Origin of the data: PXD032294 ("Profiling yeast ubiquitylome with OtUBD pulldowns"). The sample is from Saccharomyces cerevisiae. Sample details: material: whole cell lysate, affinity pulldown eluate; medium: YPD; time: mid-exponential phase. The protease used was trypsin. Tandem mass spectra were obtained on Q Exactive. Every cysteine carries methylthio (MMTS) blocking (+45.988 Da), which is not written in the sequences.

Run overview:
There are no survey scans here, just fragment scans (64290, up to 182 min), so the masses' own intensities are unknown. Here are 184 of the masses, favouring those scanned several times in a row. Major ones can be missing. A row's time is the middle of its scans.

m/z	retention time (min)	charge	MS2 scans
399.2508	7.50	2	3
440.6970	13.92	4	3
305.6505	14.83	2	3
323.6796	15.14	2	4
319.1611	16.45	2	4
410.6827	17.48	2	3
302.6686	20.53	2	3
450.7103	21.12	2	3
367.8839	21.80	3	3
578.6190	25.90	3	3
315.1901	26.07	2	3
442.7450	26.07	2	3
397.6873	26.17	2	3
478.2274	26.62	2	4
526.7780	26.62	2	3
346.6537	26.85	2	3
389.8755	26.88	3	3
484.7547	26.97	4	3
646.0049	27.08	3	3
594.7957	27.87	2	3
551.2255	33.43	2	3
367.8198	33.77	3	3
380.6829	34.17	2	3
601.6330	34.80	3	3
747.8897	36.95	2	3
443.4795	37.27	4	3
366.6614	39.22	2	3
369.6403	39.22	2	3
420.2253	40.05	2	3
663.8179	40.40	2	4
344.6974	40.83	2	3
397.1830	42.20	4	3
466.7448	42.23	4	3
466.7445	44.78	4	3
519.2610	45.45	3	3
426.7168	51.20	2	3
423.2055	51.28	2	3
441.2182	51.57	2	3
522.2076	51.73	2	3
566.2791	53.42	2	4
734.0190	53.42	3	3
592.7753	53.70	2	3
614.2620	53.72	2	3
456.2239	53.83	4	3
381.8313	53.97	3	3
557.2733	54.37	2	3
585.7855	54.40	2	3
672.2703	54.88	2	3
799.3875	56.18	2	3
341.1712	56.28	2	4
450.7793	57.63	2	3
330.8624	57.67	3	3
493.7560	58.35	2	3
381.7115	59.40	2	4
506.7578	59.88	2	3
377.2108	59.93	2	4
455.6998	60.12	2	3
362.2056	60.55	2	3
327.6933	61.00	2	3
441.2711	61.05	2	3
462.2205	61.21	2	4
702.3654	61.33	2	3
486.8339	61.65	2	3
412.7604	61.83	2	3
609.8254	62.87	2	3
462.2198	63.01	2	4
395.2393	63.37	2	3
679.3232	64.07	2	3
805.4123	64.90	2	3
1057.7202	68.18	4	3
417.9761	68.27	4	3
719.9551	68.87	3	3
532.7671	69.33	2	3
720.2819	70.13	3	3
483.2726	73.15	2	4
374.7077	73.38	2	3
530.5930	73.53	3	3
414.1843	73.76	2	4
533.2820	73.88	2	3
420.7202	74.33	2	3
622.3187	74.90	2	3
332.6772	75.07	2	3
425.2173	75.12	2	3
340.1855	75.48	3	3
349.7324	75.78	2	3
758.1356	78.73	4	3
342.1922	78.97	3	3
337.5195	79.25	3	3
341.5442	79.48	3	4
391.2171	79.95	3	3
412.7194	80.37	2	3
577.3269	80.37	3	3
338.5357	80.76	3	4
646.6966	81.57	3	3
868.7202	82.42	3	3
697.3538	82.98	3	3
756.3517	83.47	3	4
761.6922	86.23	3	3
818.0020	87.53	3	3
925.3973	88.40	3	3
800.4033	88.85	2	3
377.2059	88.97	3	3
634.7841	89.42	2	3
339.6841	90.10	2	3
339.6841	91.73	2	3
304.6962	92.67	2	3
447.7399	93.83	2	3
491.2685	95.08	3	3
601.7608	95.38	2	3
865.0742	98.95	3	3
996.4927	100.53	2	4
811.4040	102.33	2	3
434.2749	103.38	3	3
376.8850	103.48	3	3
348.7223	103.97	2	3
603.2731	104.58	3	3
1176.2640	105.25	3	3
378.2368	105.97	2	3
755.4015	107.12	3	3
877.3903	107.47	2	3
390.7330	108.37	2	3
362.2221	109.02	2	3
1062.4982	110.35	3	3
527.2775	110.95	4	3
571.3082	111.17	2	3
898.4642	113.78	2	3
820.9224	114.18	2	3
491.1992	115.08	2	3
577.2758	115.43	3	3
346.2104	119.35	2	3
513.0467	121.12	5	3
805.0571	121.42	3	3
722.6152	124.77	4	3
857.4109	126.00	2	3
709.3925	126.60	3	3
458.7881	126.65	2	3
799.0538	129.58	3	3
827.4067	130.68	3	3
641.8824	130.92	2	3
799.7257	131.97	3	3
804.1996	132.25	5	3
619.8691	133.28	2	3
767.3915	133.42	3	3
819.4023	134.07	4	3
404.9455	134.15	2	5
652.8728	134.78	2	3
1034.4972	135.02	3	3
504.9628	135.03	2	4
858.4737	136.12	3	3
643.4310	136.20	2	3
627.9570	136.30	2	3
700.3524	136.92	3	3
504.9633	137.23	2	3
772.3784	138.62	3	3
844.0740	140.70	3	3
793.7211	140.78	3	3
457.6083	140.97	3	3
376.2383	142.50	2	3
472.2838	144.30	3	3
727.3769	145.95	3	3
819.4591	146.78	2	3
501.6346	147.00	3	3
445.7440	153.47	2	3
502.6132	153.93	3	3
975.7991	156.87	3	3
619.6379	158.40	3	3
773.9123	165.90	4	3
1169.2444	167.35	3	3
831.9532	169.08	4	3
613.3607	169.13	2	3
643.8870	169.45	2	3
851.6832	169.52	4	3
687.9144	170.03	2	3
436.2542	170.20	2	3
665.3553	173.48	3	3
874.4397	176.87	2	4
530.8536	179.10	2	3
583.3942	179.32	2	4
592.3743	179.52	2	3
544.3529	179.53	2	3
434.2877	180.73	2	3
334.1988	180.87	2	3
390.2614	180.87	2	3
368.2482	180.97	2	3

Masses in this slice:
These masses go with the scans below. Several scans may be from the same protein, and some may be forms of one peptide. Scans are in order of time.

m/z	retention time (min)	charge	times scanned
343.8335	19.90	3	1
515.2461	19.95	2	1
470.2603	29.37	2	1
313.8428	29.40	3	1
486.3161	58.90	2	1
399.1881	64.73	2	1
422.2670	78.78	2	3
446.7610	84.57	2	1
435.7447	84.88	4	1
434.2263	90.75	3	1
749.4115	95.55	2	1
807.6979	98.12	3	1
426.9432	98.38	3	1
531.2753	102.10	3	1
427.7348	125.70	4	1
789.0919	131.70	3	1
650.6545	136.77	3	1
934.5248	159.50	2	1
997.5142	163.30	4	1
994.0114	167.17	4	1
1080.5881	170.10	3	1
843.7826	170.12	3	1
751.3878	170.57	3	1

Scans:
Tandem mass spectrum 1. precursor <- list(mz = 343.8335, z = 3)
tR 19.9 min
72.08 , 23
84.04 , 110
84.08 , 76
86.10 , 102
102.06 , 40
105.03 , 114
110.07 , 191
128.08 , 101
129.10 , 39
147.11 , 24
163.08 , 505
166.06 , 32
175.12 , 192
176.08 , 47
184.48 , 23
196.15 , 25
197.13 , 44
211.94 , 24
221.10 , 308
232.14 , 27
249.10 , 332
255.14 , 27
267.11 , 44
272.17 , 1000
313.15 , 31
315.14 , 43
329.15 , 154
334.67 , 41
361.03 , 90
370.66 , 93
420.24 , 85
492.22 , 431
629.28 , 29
Assigned peaks: 175.12 is y1, 272.17 is y2, 267.11 is b2, 255.14 is y2-17, 249.10 is b2-18, 313.15 is b5-18(2+), 370.66 is b6-18(2+), 102.06 is a1, 329.15 is internal GRD, 492.22 is internal YGRD, 84.04 is immonium E-18, 110.07 is immonium H
Match: EHYGRDPR - strong, 90%

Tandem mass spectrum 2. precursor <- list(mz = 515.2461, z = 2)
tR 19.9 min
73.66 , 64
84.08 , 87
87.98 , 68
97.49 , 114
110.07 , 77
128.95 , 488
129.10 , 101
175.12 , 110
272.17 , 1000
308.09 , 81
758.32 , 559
Assigned peaks: 175.12 is y1, 272.17 is y2, 758.32 is b6, 110.07 is immonium H
Match: EHYGRDPR - strong, 90%

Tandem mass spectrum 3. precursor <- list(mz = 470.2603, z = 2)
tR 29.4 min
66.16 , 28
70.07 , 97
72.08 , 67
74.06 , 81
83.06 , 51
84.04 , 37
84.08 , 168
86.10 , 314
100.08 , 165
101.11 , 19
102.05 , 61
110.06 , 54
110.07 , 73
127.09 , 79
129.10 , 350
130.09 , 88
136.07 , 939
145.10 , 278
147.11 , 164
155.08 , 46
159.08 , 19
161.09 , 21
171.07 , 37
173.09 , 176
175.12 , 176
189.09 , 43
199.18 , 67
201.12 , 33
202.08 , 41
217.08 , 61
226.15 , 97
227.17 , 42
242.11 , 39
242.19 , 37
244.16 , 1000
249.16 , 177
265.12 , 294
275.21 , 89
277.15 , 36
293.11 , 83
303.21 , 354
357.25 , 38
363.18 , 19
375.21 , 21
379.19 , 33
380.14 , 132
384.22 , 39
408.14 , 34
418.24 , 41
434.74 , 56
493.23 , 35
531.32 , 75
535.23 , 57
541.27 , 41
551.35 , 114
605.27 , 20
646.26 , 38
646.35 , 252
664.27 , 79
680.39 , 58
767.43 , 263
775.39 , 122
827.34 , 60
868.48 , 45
Assigned peaks: 147.11 is y1, 275.21 is y2, 551.35 is y4, 680.39 is y5, 767.43 is y6, 384.22 is y6(2+), 868.48 is y7, 434.74 is y7(2+), 173.09 is b2, 129.10 is y1-18, 130.09 is y1-17, 375.21 is y6-18(2+), 155.08 is b2-18, 242.11 is b3-18, 775.39 is b7-18, 145.10 is a2, 380.14 is internal SEY, 493.23 is internal SEYL, 74.06 is immonium T, 84.04 is immonium E-18, 84.08 is immonium K-17, 86.10 is immonium L/I, 101.11 is immonium K, 102.05 is immonium E, 136.07 is immonium Y
Match: ATSEYLKK - very strong, 99%
Another precursor seems to contribute: YEDLDKR (2+), giving 175.12 is y1, 293.11 is b2, 303.21 is y2, 408.14 is b3, 418.24 is y3, 531.32 is y4, 646.35 is y5

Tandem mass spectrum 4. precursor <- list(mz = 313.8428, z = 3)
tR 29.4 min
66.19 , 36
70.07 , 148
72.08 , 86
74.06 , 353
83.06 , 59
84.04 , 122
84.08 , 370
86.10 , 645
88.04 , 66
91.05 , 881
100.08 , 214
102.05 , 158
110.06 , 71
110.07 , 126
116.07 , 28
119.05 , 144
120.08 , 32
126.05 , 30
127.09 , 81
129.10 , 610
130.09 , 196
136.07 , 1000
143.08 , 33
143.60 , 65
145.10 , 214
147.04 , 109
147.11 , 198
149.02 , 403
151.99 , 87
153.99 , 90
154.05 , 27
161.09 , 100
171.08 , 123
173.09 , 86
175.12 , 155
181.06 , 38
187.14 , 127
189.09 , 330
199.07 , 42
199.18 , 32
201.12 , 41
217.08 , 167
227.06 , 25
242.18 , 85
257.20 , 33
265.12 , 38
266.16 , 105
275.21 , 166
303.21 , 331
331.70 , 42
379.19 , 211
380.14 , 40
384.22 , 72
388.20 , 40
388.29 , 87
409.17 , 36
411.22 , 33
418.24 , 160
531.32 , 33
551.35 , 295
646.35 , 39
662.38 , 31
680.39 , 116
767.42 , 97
The same neutral mass as scan 3, in a different charge state and at about the same time. The peaks in common include scan 3's b2, y1, y2, y4, y5, y6 and y6(2+).
Assigned peaks: 147.11 is y1, 74.06 is y1(2+), 275.21 is y2, 388.29 is y3, 551.35 is y4, 680.39 is y5, 767.42 is y6, 384.22 is y6(2+), 173.09 is b2, 129.10 is y1-18, 130.09 is y1-17, 257.20 is y2-18, 662.38 is y5-18, 331.70 is y5-18(2+), 388.20 is b7-18(2+), 145.10 is a2, 380.14 is internal SEY, 84.04 is immonium E-18, 84.08 is immonium K-17, 86.10 is immonium L/I, 102.05 is immonium E, 136.07 is immonium Y
Match: ATSEYLKK - very strong, 99%

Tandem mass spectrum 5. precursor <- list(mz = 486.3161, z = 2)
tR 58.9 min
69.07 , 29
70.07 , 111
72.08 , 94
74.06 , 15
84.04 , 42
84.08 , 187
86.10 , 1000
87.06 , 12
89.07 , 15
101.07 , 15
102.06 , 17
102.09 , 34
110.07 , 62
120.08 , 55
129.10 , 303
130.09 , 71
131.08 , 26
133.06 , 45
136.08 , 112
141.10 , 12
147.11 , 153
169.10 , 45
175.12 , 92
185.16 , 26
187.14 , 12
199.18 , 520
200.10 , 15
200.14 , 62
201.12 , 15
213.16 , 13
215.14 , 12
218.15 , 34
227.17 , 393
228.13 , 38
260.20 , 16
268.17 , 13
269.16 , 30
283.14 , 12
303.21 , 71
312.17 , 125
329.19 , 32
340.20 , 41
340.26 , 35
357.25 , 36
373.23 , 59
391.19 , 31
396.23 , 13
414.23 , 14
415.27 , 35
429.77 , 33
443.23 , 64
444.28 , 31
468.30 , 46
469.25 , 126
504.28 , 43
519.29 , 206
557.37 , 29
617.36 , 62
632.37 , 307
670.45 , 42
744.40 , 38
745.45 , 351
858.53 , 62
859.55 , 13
Assigned peaks: 147.11 is y1, 303.21 is y2, 519.29 is y4, 632.37 is y5, 745.45 is y6, 373.23 is y6(2+), 858.53 is y7, 429.77 is y7(2+), 227.17 is b2, 340.26 is b3, 129.10 is y1-18, 130.09 is y1-17, 199.18 is a2, 187.14 is internal IT-28, 215.14 is internal IT, 74.06 is immonium T, 84.08 is immonium K-17, 86.10 is immonium L/I
Match: ILIITDRK - very strong, 99%

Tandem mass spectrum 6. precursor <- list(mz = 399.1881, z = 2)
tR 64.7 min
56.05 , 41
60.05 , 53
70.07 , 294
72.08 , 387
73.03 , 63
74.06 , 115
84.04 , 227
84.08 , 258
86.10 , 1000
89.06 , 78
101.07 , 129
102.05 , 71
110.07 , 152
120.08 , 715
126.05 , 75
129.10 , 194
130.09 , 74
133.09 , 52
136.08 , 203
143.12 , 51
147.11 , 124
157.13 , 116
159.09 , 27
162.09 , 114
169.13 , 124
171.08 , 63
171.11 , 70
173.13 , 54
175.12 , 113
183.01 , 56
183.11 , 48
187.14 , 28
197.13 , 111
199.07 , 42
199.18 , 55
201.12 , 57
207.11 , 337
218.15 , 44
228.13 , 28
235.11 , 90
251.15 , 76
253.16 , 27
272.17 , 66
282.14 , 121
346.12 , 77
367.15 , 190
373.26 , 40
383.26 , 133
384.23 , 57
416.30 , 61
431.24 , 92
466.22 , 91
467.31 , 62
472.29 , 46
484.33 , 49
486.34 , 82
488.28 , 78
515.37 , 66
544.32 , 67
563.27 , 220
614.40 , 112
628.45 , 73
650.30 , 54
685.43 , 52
Assigned peaks: 147.11 is y1, 218.15 is y2, 367.15 is y3, 466.22 is y4, 563.27 is y5, 282.14 is y5(2+), 650.30 is y6, 235.11 is b2, 129.10 is y1-18, 130.09 is y1-17, 201.12 is y2-17, 207.11 is a2, 346.12 is internal PVC, 60.05 is immonium S, 70.07 is immonium P, 72.08 is immonium V, 84.08 is immonium K-17, 120.08 is immonium F
Match: FSPVCAK - very strong, 99%

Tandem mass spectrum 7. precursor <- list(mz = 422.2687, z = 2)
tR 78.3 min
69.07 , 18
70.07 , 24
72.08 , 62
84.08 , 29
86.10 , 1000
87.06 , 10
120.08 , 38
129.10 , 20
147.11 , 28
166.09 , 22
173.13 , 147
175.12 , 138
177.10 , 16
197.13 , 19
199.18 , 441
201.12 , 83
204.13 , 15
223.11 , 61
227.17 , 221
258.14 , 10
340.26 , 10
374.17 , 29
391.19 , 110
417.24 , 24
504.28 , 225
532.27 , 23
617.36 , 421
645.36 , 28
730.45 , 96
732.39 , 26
Against scan 5, this peptide measures about 128.09 Da lighter. Shared peaks include that scan's b2 and b3. Moved by the same mass: scan 5's y2 to 175.12 (y1 here), y4 to 391.19 (y3 here), y5 to 504.28 (y4 here), y6 to 617.36 (y5 here), y7 to 730.45 (y6 here).
Assigned peaks: 175.12 is y1, 391.19 is y3, 504.28 is y4, 617.36 is y5, 730.45 is y6, 227.17 is b2, 340.26 is b3, 374.17 is y3-17, 199.18 is a2, 86.10 is immonium L/I
Match: ILIITDR - very strong, 98%
Another precursor seems to contribute: LSIDIER (2+), giving 201.12 is b2, 417.24 is y3, 532.27 is y4, 645.36 is y5, 732.39 is y6

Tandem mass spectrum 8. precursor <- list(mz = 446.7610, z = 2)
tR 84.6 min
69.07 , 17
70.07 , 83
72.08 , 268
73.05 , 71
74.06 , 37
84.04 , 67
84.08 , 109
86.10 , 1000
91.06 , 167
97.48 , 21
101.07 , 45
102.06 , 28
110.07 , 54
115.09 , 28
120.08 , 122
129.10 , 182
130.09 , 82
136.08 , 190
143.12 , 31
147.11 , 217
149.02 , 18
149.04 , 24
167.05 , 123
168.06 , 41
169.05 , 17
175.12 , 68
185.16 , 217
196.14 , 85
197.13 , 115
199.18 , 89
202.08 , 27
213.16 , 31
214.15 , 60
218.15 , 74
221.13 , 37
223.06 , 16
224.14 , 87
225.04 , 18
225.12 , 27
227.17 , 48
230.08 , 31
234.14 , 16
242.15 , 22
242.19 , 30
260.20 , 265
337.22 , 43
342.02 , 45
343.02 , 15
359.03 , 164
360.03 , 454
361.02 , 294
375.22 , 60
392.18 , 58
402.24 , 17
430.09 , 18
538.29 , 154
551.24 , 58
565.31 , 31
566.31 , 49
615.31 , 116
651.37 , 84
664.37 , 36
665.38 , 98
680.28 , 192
Assigned peaks: 147.11 is y1, 260.20 is y2, 375.22 is y3, 538.29 is y4, 651.37 is y5, 242.15 is b2, 129.10 is y1-18, 130.09 is y1-17, 242.19 is y2-18, 224.14 is b2-18, 225.12 is b2-17, 337.22 is b3-18, 615.31 is b5-18, 101.07 is a1, 214.15 is a2, 392.18 is internal IYD, 84.04 is immonium Q-17, 84.08 is immonium K-17, 86.10 is immonium L/I, 136.08 is immonium Y
Match: QLIYDLK - very strong, 99%

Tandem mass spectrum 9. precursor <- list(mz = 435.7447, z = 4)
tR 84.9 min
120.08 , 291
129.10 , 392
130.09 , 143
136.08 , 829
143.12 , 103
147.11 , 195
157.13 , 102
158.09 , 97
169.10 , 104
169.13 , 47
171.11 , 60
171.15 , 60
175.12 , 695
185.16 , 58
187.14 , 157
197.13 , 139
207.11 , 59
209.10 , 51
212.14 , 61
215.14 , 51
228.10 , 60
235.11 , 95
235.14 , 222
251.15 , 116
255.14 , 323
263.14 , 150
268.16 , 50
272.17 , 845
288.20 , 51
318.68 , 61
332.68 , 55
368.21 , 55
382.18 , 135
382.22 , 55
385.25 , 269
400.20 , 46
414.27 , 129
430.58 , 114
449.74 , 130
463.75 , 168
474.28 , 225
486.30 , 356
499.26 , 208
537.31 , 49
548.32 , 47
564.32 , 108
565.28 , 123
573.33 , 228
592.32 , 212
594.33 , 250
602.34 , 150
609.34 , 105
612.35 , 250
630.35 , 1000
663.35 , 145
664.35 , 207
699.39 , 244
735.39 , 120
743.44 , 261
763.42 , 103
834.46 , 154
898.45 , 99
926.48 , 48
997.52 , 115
Assigned peaks: 175.12 is y1, 272.17 is y2, 385.25 is y3, 486.30 is y4, 573.33 is y5, 630.35 is y6, 743.44 is y7, 565.28 is b5, 664.35 is b6, 332.68 is b6(2+), 763.42 is b7, 255.14 is b7(3+), 926.48 is b8, 463.75 is b8(2+), 997.52 is b9, 499.26 is b9(2+), 158.09 is y1-17, 235.14 is y4-17(2+), 612.35 is y6-18, 143.12 is internal AV-28, 171.11 is internal AV, 187.14 is internal TI-28, 197.13 is internal TI-18, 207.11 is internal YA-28, 215.14 is internal TI, 235.11 is internal YA, 263.14 is internal VY, 136.08 is immonium Y
Match: NKHNAVVYAIGSTIPR - very strong, 98%

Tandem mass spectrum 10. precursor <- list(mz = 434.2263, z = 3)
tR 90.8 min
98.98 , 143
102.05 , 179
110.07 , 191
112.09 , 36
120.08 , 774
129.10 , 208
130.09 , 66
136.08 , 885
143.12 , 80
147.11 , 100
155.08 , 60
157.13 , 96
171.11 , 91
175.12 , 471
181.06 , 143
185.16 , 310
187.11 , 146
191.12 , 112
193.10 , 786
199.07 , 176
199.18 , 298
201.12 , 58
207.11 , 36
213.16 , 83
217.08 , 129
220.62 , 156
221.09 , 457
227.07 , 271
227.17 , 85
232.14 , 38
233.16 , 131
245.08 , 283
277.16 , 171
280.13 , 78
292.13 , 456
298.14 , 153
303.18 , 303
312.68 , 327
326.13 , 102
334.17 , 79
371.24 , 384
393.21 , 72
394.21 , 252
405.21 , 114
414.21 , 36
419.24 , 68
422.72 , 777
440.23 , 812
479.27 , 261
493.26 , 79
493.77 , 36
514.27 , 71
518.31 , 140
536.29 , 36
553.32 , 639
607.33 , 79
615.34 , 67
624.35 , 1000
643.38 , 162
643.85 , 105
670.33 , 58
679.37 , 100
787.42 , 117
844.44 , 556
Assigned peaks: 175.12 is y1, 303.18 is y2, 440.23 is y3, 220.62 is y3(2+), 553.32 is y4, 277.16 is y4(2+), 624.35 is y5, 312.68 is y5(2+), 787.42 is y6, 394.21 is y6(2+), 844.44 is y7, 422.72 is y7(2+), 479.27 is y8(2+), 245.08 is b2, 536.29 is y4-17, 607.33 is y5-17, 414.21 is y7-17(2+), 227.07 is b2-18, 326.13 is b3-18, 102.05 is a1, 217.08 is a2, 143.12 is internal IG-28, 171.11 is internal IG, 185.16 is internal VI-28, 193.10 is internal GY-28, 213.16 is internal VI, 221.09 is internal GY, 292.13 is internal GYA, 334.17 is internal IGY, 110.07 is immonium H, 112.09 is immonium R-17, 136.08 is immonium Y
Match: EDVIGYALHQR - very strong, 99%

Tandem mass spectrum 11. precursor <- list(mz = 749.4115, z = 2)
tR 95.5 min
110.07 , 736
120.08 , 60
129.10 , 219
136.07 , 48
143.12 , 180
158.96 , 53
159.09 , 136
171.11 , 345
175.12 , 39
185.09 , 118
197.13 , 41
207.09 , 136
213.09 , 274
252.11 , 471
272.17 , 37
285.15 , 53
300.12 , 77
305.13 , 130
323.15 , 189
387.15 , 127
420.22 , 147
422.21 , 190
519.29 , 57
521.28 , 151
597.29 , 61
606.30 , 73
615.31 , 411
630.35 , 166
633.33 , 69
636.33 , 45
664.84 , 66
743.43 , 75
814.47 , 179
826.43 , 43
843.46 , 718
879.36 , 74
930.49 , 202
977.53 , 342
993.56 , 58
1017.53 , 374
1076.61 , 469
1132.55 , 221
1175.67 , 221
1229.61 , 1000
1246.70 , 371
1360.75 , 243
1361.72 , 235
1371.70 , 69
Relative to scan 9, this peptide measures about 242.14 Da lighter. The peaks in common include scan 9's y1, y2, y6 and y7. Shifted by that mass: scan 9's b5 to 323.15 (b3 here), b6 to 422.21 (b4 here), b7 to 521.28 (b5 here).
Assigned peaks: 175.12 is y1, 272.17 is y2, 630.35 is y6, 743.43 is y7, 814.47 is y8, 977.53 is y9, 1076.61 is y10, 1175.67 is y11, 1246.70 is y12, 1360.75 is y13, 252.11 is b2, 323.15 is b3, 422.21 is b4, 521.28 is b5, 305.13 is b3-18, 143.12 is internal AV-28, 171.11 is internal AV, 285.15 is internal NAV, 110.07 is immonium H, 136.07 is immonium Y
Match: HNAVVYAIGSTIPR - very strong, 99%

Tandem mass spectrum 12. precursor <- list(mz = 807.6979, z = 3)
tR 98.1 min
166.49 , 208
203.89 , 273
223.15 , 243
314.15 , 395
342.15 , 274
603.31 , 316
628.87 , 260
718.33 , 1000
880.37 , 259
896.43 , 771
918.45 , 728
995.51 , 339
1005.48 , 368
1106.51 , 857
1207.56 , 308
Assigned peaks: 603.31 is y5, 718.33 is y6, 918.45 is y8, 1005.48 is y9, 1106.51 is y10, 880.37 is b7
Match: IFVM[+15.9949]EDEYQGSTSSIDEAEVR - strong, 90%

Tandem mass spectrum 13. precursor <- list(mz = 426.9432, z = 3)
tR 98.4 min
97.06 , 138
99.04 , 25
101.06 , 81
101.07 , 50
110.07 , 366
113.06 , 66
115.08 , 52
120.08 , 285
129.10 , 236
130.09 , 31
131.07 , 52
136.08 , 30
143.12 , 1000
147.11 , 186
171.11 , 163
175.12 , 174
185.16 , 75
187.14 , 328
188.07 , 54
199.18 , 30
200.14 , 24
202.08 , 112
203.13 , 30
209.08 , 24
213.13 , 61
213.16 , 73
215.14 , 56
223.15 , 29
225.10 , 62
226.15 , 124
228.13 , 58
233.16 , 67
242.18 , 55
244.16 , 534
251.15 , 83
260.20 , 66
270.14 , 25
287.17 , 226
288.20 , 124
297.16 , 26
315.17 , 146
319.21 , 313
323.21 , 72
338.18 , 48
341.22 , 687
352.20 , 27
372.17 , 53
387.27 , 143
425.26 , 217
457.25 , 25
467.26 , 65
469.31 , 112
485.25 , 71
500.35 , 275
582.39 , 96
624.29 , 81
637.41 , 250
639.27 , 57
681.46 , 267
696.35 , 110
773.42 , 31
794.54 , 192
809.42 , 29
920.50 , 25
Assigned peaks: 147.11 is y1, 244.16 is y2, 341.22 is y3, 469.31 is y4, 582.39 is y5, 681.46 is y6, 794.54 is y7, 171.11 is b2, 315.17 is b4, 129.10 is y1-18, 130.09 is y1-17, 226.15 is y2-18, 323.21 is y3-18, 297.16 is b4-18, 467.26 is b6-18, 143.12 is a2, 287.17 is a4, 185.16 is internal IV-28, 202.08 is internal SGG, 213.16 is internal IV, 228.13 is internal GGI, 242.18 is internal IK
Match: GLSGGIIVIKPPK - very strong, 99%

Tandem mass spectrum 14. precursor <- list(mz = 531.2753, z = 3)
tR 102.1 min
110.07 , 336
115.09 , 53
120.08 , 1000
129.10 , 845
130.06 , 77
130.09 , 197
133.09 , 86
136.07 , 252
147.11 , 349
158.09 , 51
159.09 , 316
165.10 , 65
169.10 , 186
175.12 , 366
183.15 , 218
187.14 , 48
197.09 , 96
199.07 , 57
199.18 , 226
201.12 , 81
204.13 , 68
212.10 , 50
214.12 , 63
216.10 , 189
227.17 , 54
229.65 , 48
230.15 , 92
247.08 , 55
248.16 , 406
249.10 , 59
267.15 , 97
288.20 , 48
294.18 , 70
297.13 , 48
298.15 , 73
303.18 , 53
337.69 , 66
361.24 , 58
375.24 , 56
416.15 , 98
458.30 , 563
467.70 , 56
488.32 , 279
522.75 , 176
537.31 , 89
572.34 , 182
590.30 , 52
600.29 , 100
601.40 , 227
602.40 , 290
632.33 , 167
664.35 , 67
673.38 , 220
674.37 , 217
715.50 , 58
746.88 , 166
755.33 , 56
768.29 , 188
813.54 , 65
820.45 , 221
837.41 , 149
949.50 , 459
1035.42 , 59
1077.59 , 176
Assigned peaks: 147.11 is y1, 248.16 is y2, 361.24 is y3, 458.30 is y4, 229.65 is y4(2+), 572.34 is y5, 673.38 is y6, 820.45 is y7, 949.50 is y8, 1077.59 is y9, 632.33 is y10(2+), 746.88 is y12(2+), 214.12 is b2, 129.10 is y1-18, 130.09 is y1-17, 230.15 is y2-18, 197.09 is b2-17, 755.33 is b6-17, 212.10 is internal NP, 216.10 is internal TN, 416.15 is internal NDW, 120.08 is immonium F, 159.09 is immonium W
Match: VNDWKEFTNPITK - very strong, 99%

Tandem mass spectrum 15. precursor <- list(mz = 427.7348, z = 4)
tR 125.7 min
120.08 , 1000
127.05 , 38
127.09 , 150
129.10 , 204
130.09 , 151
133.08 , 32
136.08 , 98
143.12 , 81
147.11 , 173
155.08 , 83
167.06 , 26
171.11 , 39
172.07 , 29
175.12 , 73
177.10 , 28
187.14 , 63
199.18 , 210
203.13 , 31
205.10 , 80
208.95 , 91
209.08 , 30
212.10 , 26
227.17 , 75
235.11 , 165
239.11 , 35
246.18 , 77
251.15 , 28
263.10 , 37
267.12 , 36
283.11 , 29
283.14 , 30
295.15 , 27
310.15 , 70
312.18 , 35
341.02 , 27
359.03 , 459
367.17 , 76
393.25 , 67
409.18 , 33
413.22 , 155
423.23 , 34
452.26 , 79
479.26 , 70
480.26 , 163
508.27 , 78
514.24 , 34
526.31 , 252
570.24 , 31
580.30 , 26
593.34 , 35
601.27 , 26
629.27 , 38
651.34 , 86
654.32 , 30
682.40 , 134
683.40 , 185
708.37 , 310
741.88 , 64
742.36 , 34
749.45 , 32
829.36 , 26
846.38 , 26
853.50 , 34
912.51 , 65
Assigned peaks: 147.11 is y1, 246.18 is y2, 393.25 is y3, 508.27 is y4, 749.45 is y6, 912.51 is y7, 227.17 is b2, 129.10 is y1-18, 130.09 is y1-17, 199.18 is a2, 423.23 is precursor-18(4+), 120.08 is immonium F, 136.08 is immonium Y
Match: ILGNFNHYLKDFVK - very strong, 99%

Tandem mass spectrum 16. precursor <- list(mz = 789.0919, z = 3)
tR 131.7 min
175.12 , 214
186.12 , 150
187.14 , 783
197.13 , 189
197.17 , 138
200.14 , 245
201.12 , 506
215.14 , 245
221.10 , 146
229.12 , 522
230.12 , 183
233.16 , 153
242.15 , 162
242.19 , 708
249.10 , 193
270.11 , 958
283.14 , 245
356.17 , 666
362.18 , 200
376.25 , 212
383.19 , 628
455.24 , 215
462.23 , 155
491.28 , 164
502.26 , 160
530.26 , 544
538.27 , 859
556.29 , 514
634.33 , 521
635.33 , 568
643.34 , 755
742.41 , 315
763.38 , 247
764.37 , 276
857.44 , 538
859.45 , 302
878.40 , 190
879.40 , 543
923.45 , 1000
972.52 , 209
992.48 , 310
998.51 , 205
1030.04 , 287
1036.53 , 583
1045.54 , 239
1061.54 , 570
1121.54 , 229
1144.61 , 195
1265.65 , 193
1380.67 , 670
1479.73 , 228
Assigned peaks: 376.25 is y3, 491.28 is y4, 923.45 is y8, 462.23 is y8(2+), 1036.53 is y9, 1265.65 is y11, 1380.67 is y12, 1479.73 is y13, 1061.54 is y19(2+), 242.19 is b2, 859.45 is y8-64, 270.11 is internal PGD, 383.19 is internal PGDL, 530.26 is internal PGDLF, 643.34 is internal PGDLFL
Match: LKPGDLFLVDTQLGEM[+15.9949]VDTKK via the M+2 peak - strong, 90%

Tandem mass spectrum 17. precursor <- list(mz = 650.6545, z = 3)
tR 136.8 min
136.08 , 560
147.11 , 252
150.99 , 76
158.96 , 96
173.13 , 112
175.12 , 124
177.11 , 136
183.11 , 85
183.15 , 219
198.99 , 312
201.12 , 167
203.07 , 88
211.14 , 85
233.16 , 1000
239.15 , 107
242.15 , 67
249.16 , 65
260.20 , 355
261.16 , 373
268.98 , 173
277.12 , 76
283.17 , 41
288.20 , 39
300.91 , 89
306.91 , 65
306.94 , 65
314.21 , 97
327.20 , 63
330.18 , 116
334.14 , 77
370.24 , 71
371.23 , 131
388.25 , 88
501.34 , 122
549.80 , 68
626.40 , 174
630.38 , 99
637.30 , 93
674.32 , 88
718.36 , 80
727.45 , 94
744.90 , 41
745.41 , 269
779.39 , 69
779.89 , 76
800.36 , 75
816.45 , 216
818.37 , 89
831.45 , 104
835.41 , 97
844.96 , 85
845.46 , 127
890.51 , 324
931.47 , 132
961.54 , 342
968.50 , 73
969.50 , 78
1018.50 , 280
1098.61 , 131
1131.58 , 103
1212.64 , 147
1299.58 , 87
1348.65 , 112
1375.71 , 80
Assigned peaks: 147.11 is y1, 260.20 is y2, 388.25 is y3, 501.34 is y4, 630.38 is y5, 745.41 is y6, 816.45 is y7, 1131.58 is y10, 818.37 is b7, 370.24 is y3-18, 371.23 is y3-17, 637.30 is b6-18, 800.36 is b7-18, 136.08 is immonium Y
Match: FGVTSYYLSDADEIQIK via the M+1 peak - very strong, 99%

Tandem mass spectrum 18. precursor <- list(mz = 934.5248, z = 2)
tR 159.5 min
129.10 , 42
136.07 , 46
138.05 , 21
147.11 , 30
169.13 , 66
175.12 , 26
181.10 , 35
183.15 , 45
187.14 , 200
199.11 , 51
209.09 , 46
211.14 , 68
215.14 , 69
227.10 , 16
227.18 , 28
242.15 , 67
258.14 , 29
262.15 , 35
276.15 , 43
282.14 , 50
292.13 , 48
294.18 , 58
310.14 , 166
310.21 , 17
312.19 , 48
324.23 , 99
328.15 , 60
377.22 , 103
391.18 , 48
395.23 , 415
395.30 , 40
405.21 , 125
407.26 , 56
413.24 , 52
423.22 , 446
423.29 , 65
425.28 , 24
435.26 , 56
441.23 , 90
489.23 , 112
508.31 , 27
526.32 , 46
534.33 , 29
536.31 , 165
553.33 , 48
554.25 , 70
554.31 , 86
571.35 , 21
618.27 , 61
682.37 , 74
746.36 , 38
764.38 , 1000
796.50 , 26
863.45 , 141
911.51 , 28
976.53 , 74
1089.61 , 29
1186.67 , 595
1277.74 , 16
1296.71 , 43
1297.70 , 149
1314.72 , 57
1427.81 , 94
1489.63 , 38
Assigned peaks: 147.11 is y1, 276.15 is y2, 391.18 is y3, 764.38 is y6, 863.45 is y7, 976.53 is y8, 1089.61 is y9, 1186.67 is y10, 1314.72 is y11, 1427.81 is y12, 227.10 is b2, 328.15 is b3, 441.23 is b4, 554.31 is b5, 682.37 is b6, 129.10 is y1-18, 258.14 is y2-18, 746.36 is y6-18, 1296.71 is y11-18, 1297.70 is y11-17, 209.09 is b2-18, 310.14 is b3-18, 423.22 is b4-18, 536.31 is b5-18, 199.11 is a2, 413.24 is a4, 526.32 is a5, 183.15 is internal PL-28, 187.14 is internal TI-28, 211.14 is internal PL, 215.14 is internal TI, 227.18 is internal IL, 242.15 is internal LQ, 294.18 is internal PTI-18, 310.21 is internal LVP, 312.19 is internal PTI, 324.23 is internal PLL, 423.29 is internal PLLV, 425.28 is internal PTIL, 489.23 is internal PLYD, 553.33 is internal PTILQ, 618.27 is internal PLYDE, 136.07 is immonium Y
Match: EPTILQPLLVPLYDEK - very strong, 99%

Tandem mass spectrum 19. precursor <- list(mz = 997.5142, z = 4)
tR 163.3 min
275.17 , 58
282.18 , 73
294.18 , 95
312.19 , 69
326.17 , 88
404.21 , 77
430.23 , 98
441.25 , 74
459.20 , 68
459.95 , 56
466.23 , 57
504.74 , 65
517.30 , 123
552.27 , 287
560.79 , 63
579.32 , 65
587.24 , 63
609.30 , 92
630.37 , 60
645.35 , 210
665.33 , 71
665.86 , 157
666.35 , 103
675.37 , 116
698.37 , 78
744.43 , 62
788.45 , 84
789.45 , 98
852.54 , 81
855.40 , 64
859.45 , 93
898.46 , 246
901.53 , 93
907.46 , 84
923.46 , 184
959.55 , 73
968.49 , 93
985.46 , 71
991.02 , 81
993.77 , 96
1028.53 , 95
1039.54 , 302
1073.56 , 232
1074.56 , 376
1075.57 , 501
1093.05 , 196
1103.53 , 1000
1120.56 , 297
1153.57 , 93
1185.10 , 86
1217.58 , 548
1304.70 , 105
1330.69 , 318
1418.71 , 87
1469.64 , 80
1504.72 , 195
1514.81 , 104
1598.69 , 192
Assigned peaks: 275.17 is y2, 404.21 is y3, 517.30 is y4, 645.35 is y5, 744.43 is y6, 859.45 is y7, 430.23 is y7(2+), 1103.53 is y9, 552.27 is y9(2+), 1217.58 is y10, 609.30 is y10(2+), 1330.69 is y11, 1504.72 is y13, 282.18 is b3, 698.37 is b7, 1304.70 is b12, 1514.81 is b14, 1185.10 is b22(2+), 1039.54 is y9-64, 1153.57 is y10-64, 923.46 is b9-18, 991.02 is b19-17(2+), 294.18 is internal PIT-18, 312.19 is internal PIT, 326.17 is internal PLD, 587.24 is internal PM[+15.9949]DVQ
Match: IAPITSDENLHLPLPLDASIEEISSLNPM[+15.9949]DVQLEQK via the M+1 peak - strong, 90%

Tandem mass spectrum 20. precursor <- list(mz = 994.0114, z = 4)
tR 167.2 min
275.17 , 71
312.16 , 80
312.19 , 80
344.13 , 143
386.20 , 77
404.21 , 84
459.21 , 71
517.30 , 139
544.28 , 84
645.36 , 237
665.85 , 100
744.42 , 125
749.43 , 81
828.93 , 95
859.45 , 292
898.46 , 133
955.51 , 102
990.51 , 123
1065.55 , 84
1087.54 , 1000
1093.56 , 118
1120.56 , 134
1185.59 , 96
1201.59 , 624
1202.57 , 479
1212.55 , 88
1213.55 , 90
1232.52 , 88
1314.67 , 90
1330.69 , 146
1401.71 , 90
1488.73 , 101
Assigned peaks: 275.17 is y2, 404.21 is y3, 517.30 is y4, 645.36 is y5, 744.42 is y6, 859.45 is y7, 1087.54 is y9, 544.28 is y9(2+), 1201.59 is y10, 1314.67 is y11, 1401.71 is y12, 1488.73 is y13, 1185.59 is b22(2+), 386.20 is y3-18, 312.19 is internal PIT, 344.13 is internal PMD, 459.21 is internal SIEE
Match: IAPITSDEN[+0.9840]LHLPLPLDASIEEISSLNPMDVQLEQK via the M+2 peak - moderate, 80% / IAPITSDENLHLPLPLDASIEEISSLNPMDVQLEQK via the M+3 peak - very weak, 10%
The 1 Da shift has two readings: isotope or deamidation.

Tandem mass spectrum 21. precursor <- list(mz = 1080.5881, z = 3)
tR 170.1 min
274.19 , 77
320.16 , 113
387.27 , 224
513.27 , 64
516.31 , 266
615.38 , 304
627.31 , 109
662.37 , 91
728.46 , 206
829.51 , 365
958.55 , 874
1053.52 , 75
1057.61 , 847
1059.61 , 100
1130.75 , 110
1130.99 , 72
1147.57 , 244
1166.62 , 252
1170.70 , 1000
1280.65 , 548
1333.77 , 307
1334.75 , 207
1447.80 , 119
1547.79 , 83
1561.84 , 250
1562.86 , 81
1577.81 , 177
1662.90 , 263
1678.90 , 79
Assigned peaks: 274.19 is y2, 387.27 is y3, 516.31 is y4, 615.38 is y5, 728.46 is y6, 829.51 is y7, 958.55 is y8, 1057.61 is y9, 1170.70 is y10, 1333.77 is y11, 1447.80 is y12, 1561.84 is y13, 1662.90 is y14, 320.16 is b3, 1053.52 is b10, 1166.62 is b11, 1280.65 is b12, 1577.81 is b15, 1678.90 is b16, 627.31 is internal PSLTNN
Match: GVYLDAPTHVLNPSLTNNYLVETLVEIVR - strong, 90%

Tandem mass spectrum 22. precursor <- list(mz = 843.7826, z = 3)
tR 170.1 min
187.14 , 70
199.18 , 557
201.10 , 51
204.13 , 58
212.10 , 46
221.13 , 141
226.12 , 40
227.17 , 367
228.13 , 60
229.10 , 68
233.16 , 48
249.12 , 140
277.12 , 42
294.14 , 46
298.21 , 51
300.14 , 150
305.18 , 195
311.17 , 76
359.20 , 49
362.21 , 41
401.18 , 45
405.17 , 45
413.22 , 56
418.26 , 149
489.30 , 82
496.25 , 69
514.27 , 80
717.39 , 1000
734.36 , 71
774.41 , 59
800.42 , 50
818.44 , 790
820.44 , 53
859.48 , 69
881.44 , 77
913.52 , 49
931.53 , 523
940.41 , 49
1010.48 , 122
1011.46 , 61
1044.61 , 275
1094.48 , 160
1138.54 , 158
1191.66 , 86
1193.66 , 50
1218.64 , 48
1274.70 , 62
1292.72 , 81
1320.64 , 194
Assigned peaks: 204.13 is y2, 305.18 is y3, 418.26 is y4, 489.30 is y5, 717.39 is y7, 359.20 is y7(2+), 818.44 is y8, 931.53 is y9, 1044.61 is y10, 1292.72 is y12, 227.17 is b2, 298.21 is b3, 881.44 is b8, 1010.48 is b9, 1138.54 is b10, 913.52 is y9-18, 1320.64 is b12-18, 199.18 is a2, 201.10 is internal PM-28, 221.13 is internal TF-28, 228.13 is internal QV, 229.10 is internal PM, 249.12 is internal TF, 277.12 is internal FE, 300.14 is internal PMA, 362.21 is internal TFL, 401.18 is internal TPMA, 405.17 is internal FEQ, 413.22 is internal PMAL, 514.27 is internal PMALT
Match: LLAN[+0.9840]GYTFEQVTFLLTPMALTGK - strong, 95%

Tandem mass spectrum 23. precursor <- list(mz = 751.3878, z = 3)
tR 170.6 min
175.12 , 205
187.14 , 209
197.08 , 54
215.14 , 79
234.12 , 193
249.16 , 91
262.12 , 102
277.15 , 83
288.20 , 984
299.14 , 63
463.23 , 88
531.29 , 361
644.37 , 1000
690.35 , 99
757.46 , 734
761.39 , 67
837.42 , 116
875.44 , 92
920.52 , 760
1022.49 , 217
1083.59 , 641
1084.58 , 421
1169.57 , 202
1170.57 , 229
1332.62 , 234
Assigned peaks: 175.12 is y1, 288.20 is y2, 531.29 is y4, 644.37 is y5, 757.46 is y6, 920.52 is y7, 1083.59 is y8, 761.39 is b7, 875.44 is b8, 1022.49 is b9, 1169.57 is b10, 1332.62 is b11, 234.12 is internal NF-28, 249.16 is internal YL-28, 262.12 is internal NF, 277.15 is internal YL, 463.23 is internal PEHV, 690.35 is internal PEHVIN, 1170.57 is b10+i
Match: GQPEHVINFFYYLIQDLR - very strong, 99%

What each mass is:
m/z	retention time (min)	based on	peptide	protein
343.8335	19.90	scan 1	EHYGRDPR	GLT1
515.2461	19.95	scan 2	EHYGRDPR	GLT1
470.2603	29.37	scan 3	ATSEYLKK	GLT1
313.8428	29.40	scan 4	ATSEYLKK	GLT1
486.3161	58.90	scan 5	ILIITDRK	GLT1
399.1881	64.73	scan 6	FSPVCAK	BCH1
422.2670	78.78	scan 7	ILIITDR	GLT1 (or a close relative)
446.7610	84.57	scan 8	QLIYDLK	GLT1
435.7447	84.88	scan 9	NKHNAVVYAIGSTIPR	GLT1
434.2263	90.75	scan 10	EDVIGYALHQR	BCH1
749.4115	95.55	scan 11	HNAVVYAIGSTIPR	GLT1
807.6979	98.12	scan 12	IFVM[+15.9949]EDEYQGSTSSIDEAEVR	BCH1
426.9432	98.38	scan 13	GLSGGIIVIKPPK	GLT1
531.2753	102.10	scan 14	VNDWKEFTNPITK	GLT1
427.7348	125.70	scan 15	ILGNFNHYLKDFVK	GLT1
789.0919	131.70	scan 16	LKPGDLFLVDTQLGEM[+15.9949]VDTKK via the M+2 peak	GLT1
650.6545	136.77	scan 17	FGVTSYYLSDADEIQIK via the M+1 peak	GLT1
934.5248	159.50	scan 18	EPTILQPLLVPLYDEK	GLT1
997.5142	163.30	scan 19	IAPITSDENLHLPLPLDASIEEISSLNPM[+15.9949]DVQLEQK via the M+1 peak	BCH1
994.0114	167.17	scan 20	IAPITSDEN[+0.9840]LHLPLPLDASIEEISSLNPMDVQLEQK via the M+2 peak (uncertain)	BCH1
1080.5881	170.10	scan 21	GVYLDAPTHVLNPSLTNNYLVETLVEIVR	BCH1
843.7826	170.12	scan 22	LLAN[+0.9840]GYTFEQVTFLLTPMALTGK	GLT1
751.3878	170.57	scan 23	GQPEHVINFFYYLIQDLR	GLT1

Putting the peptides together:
- Scans 1, 2, 3, 4, 5, 7, 8, 9, 11, 13, 14, 15, 16, 17, 18, 22 and 23: 15 peptides of Glutamate synthase [NADH] (GLT1, Q12680). These scans cover residues 182-197, 444-464, 516-538, 672-679, 998-1014, 1065-1071, 1213-1230, 1384-1396, 1531-1544, 1568-1575, 1661-1673, 1866-1881 and 1985-1992 of its 2145 residues. 1 of the peptides could also come from a close relative.
- Scans 6, 10, 12, 19, 20 and 21: 5 peptides of Protein BCH1 (BCH1, Q05029). These scans cover residues 12-22, 252-280, 424-459, 503-523 and 606-612 of its 724 residues.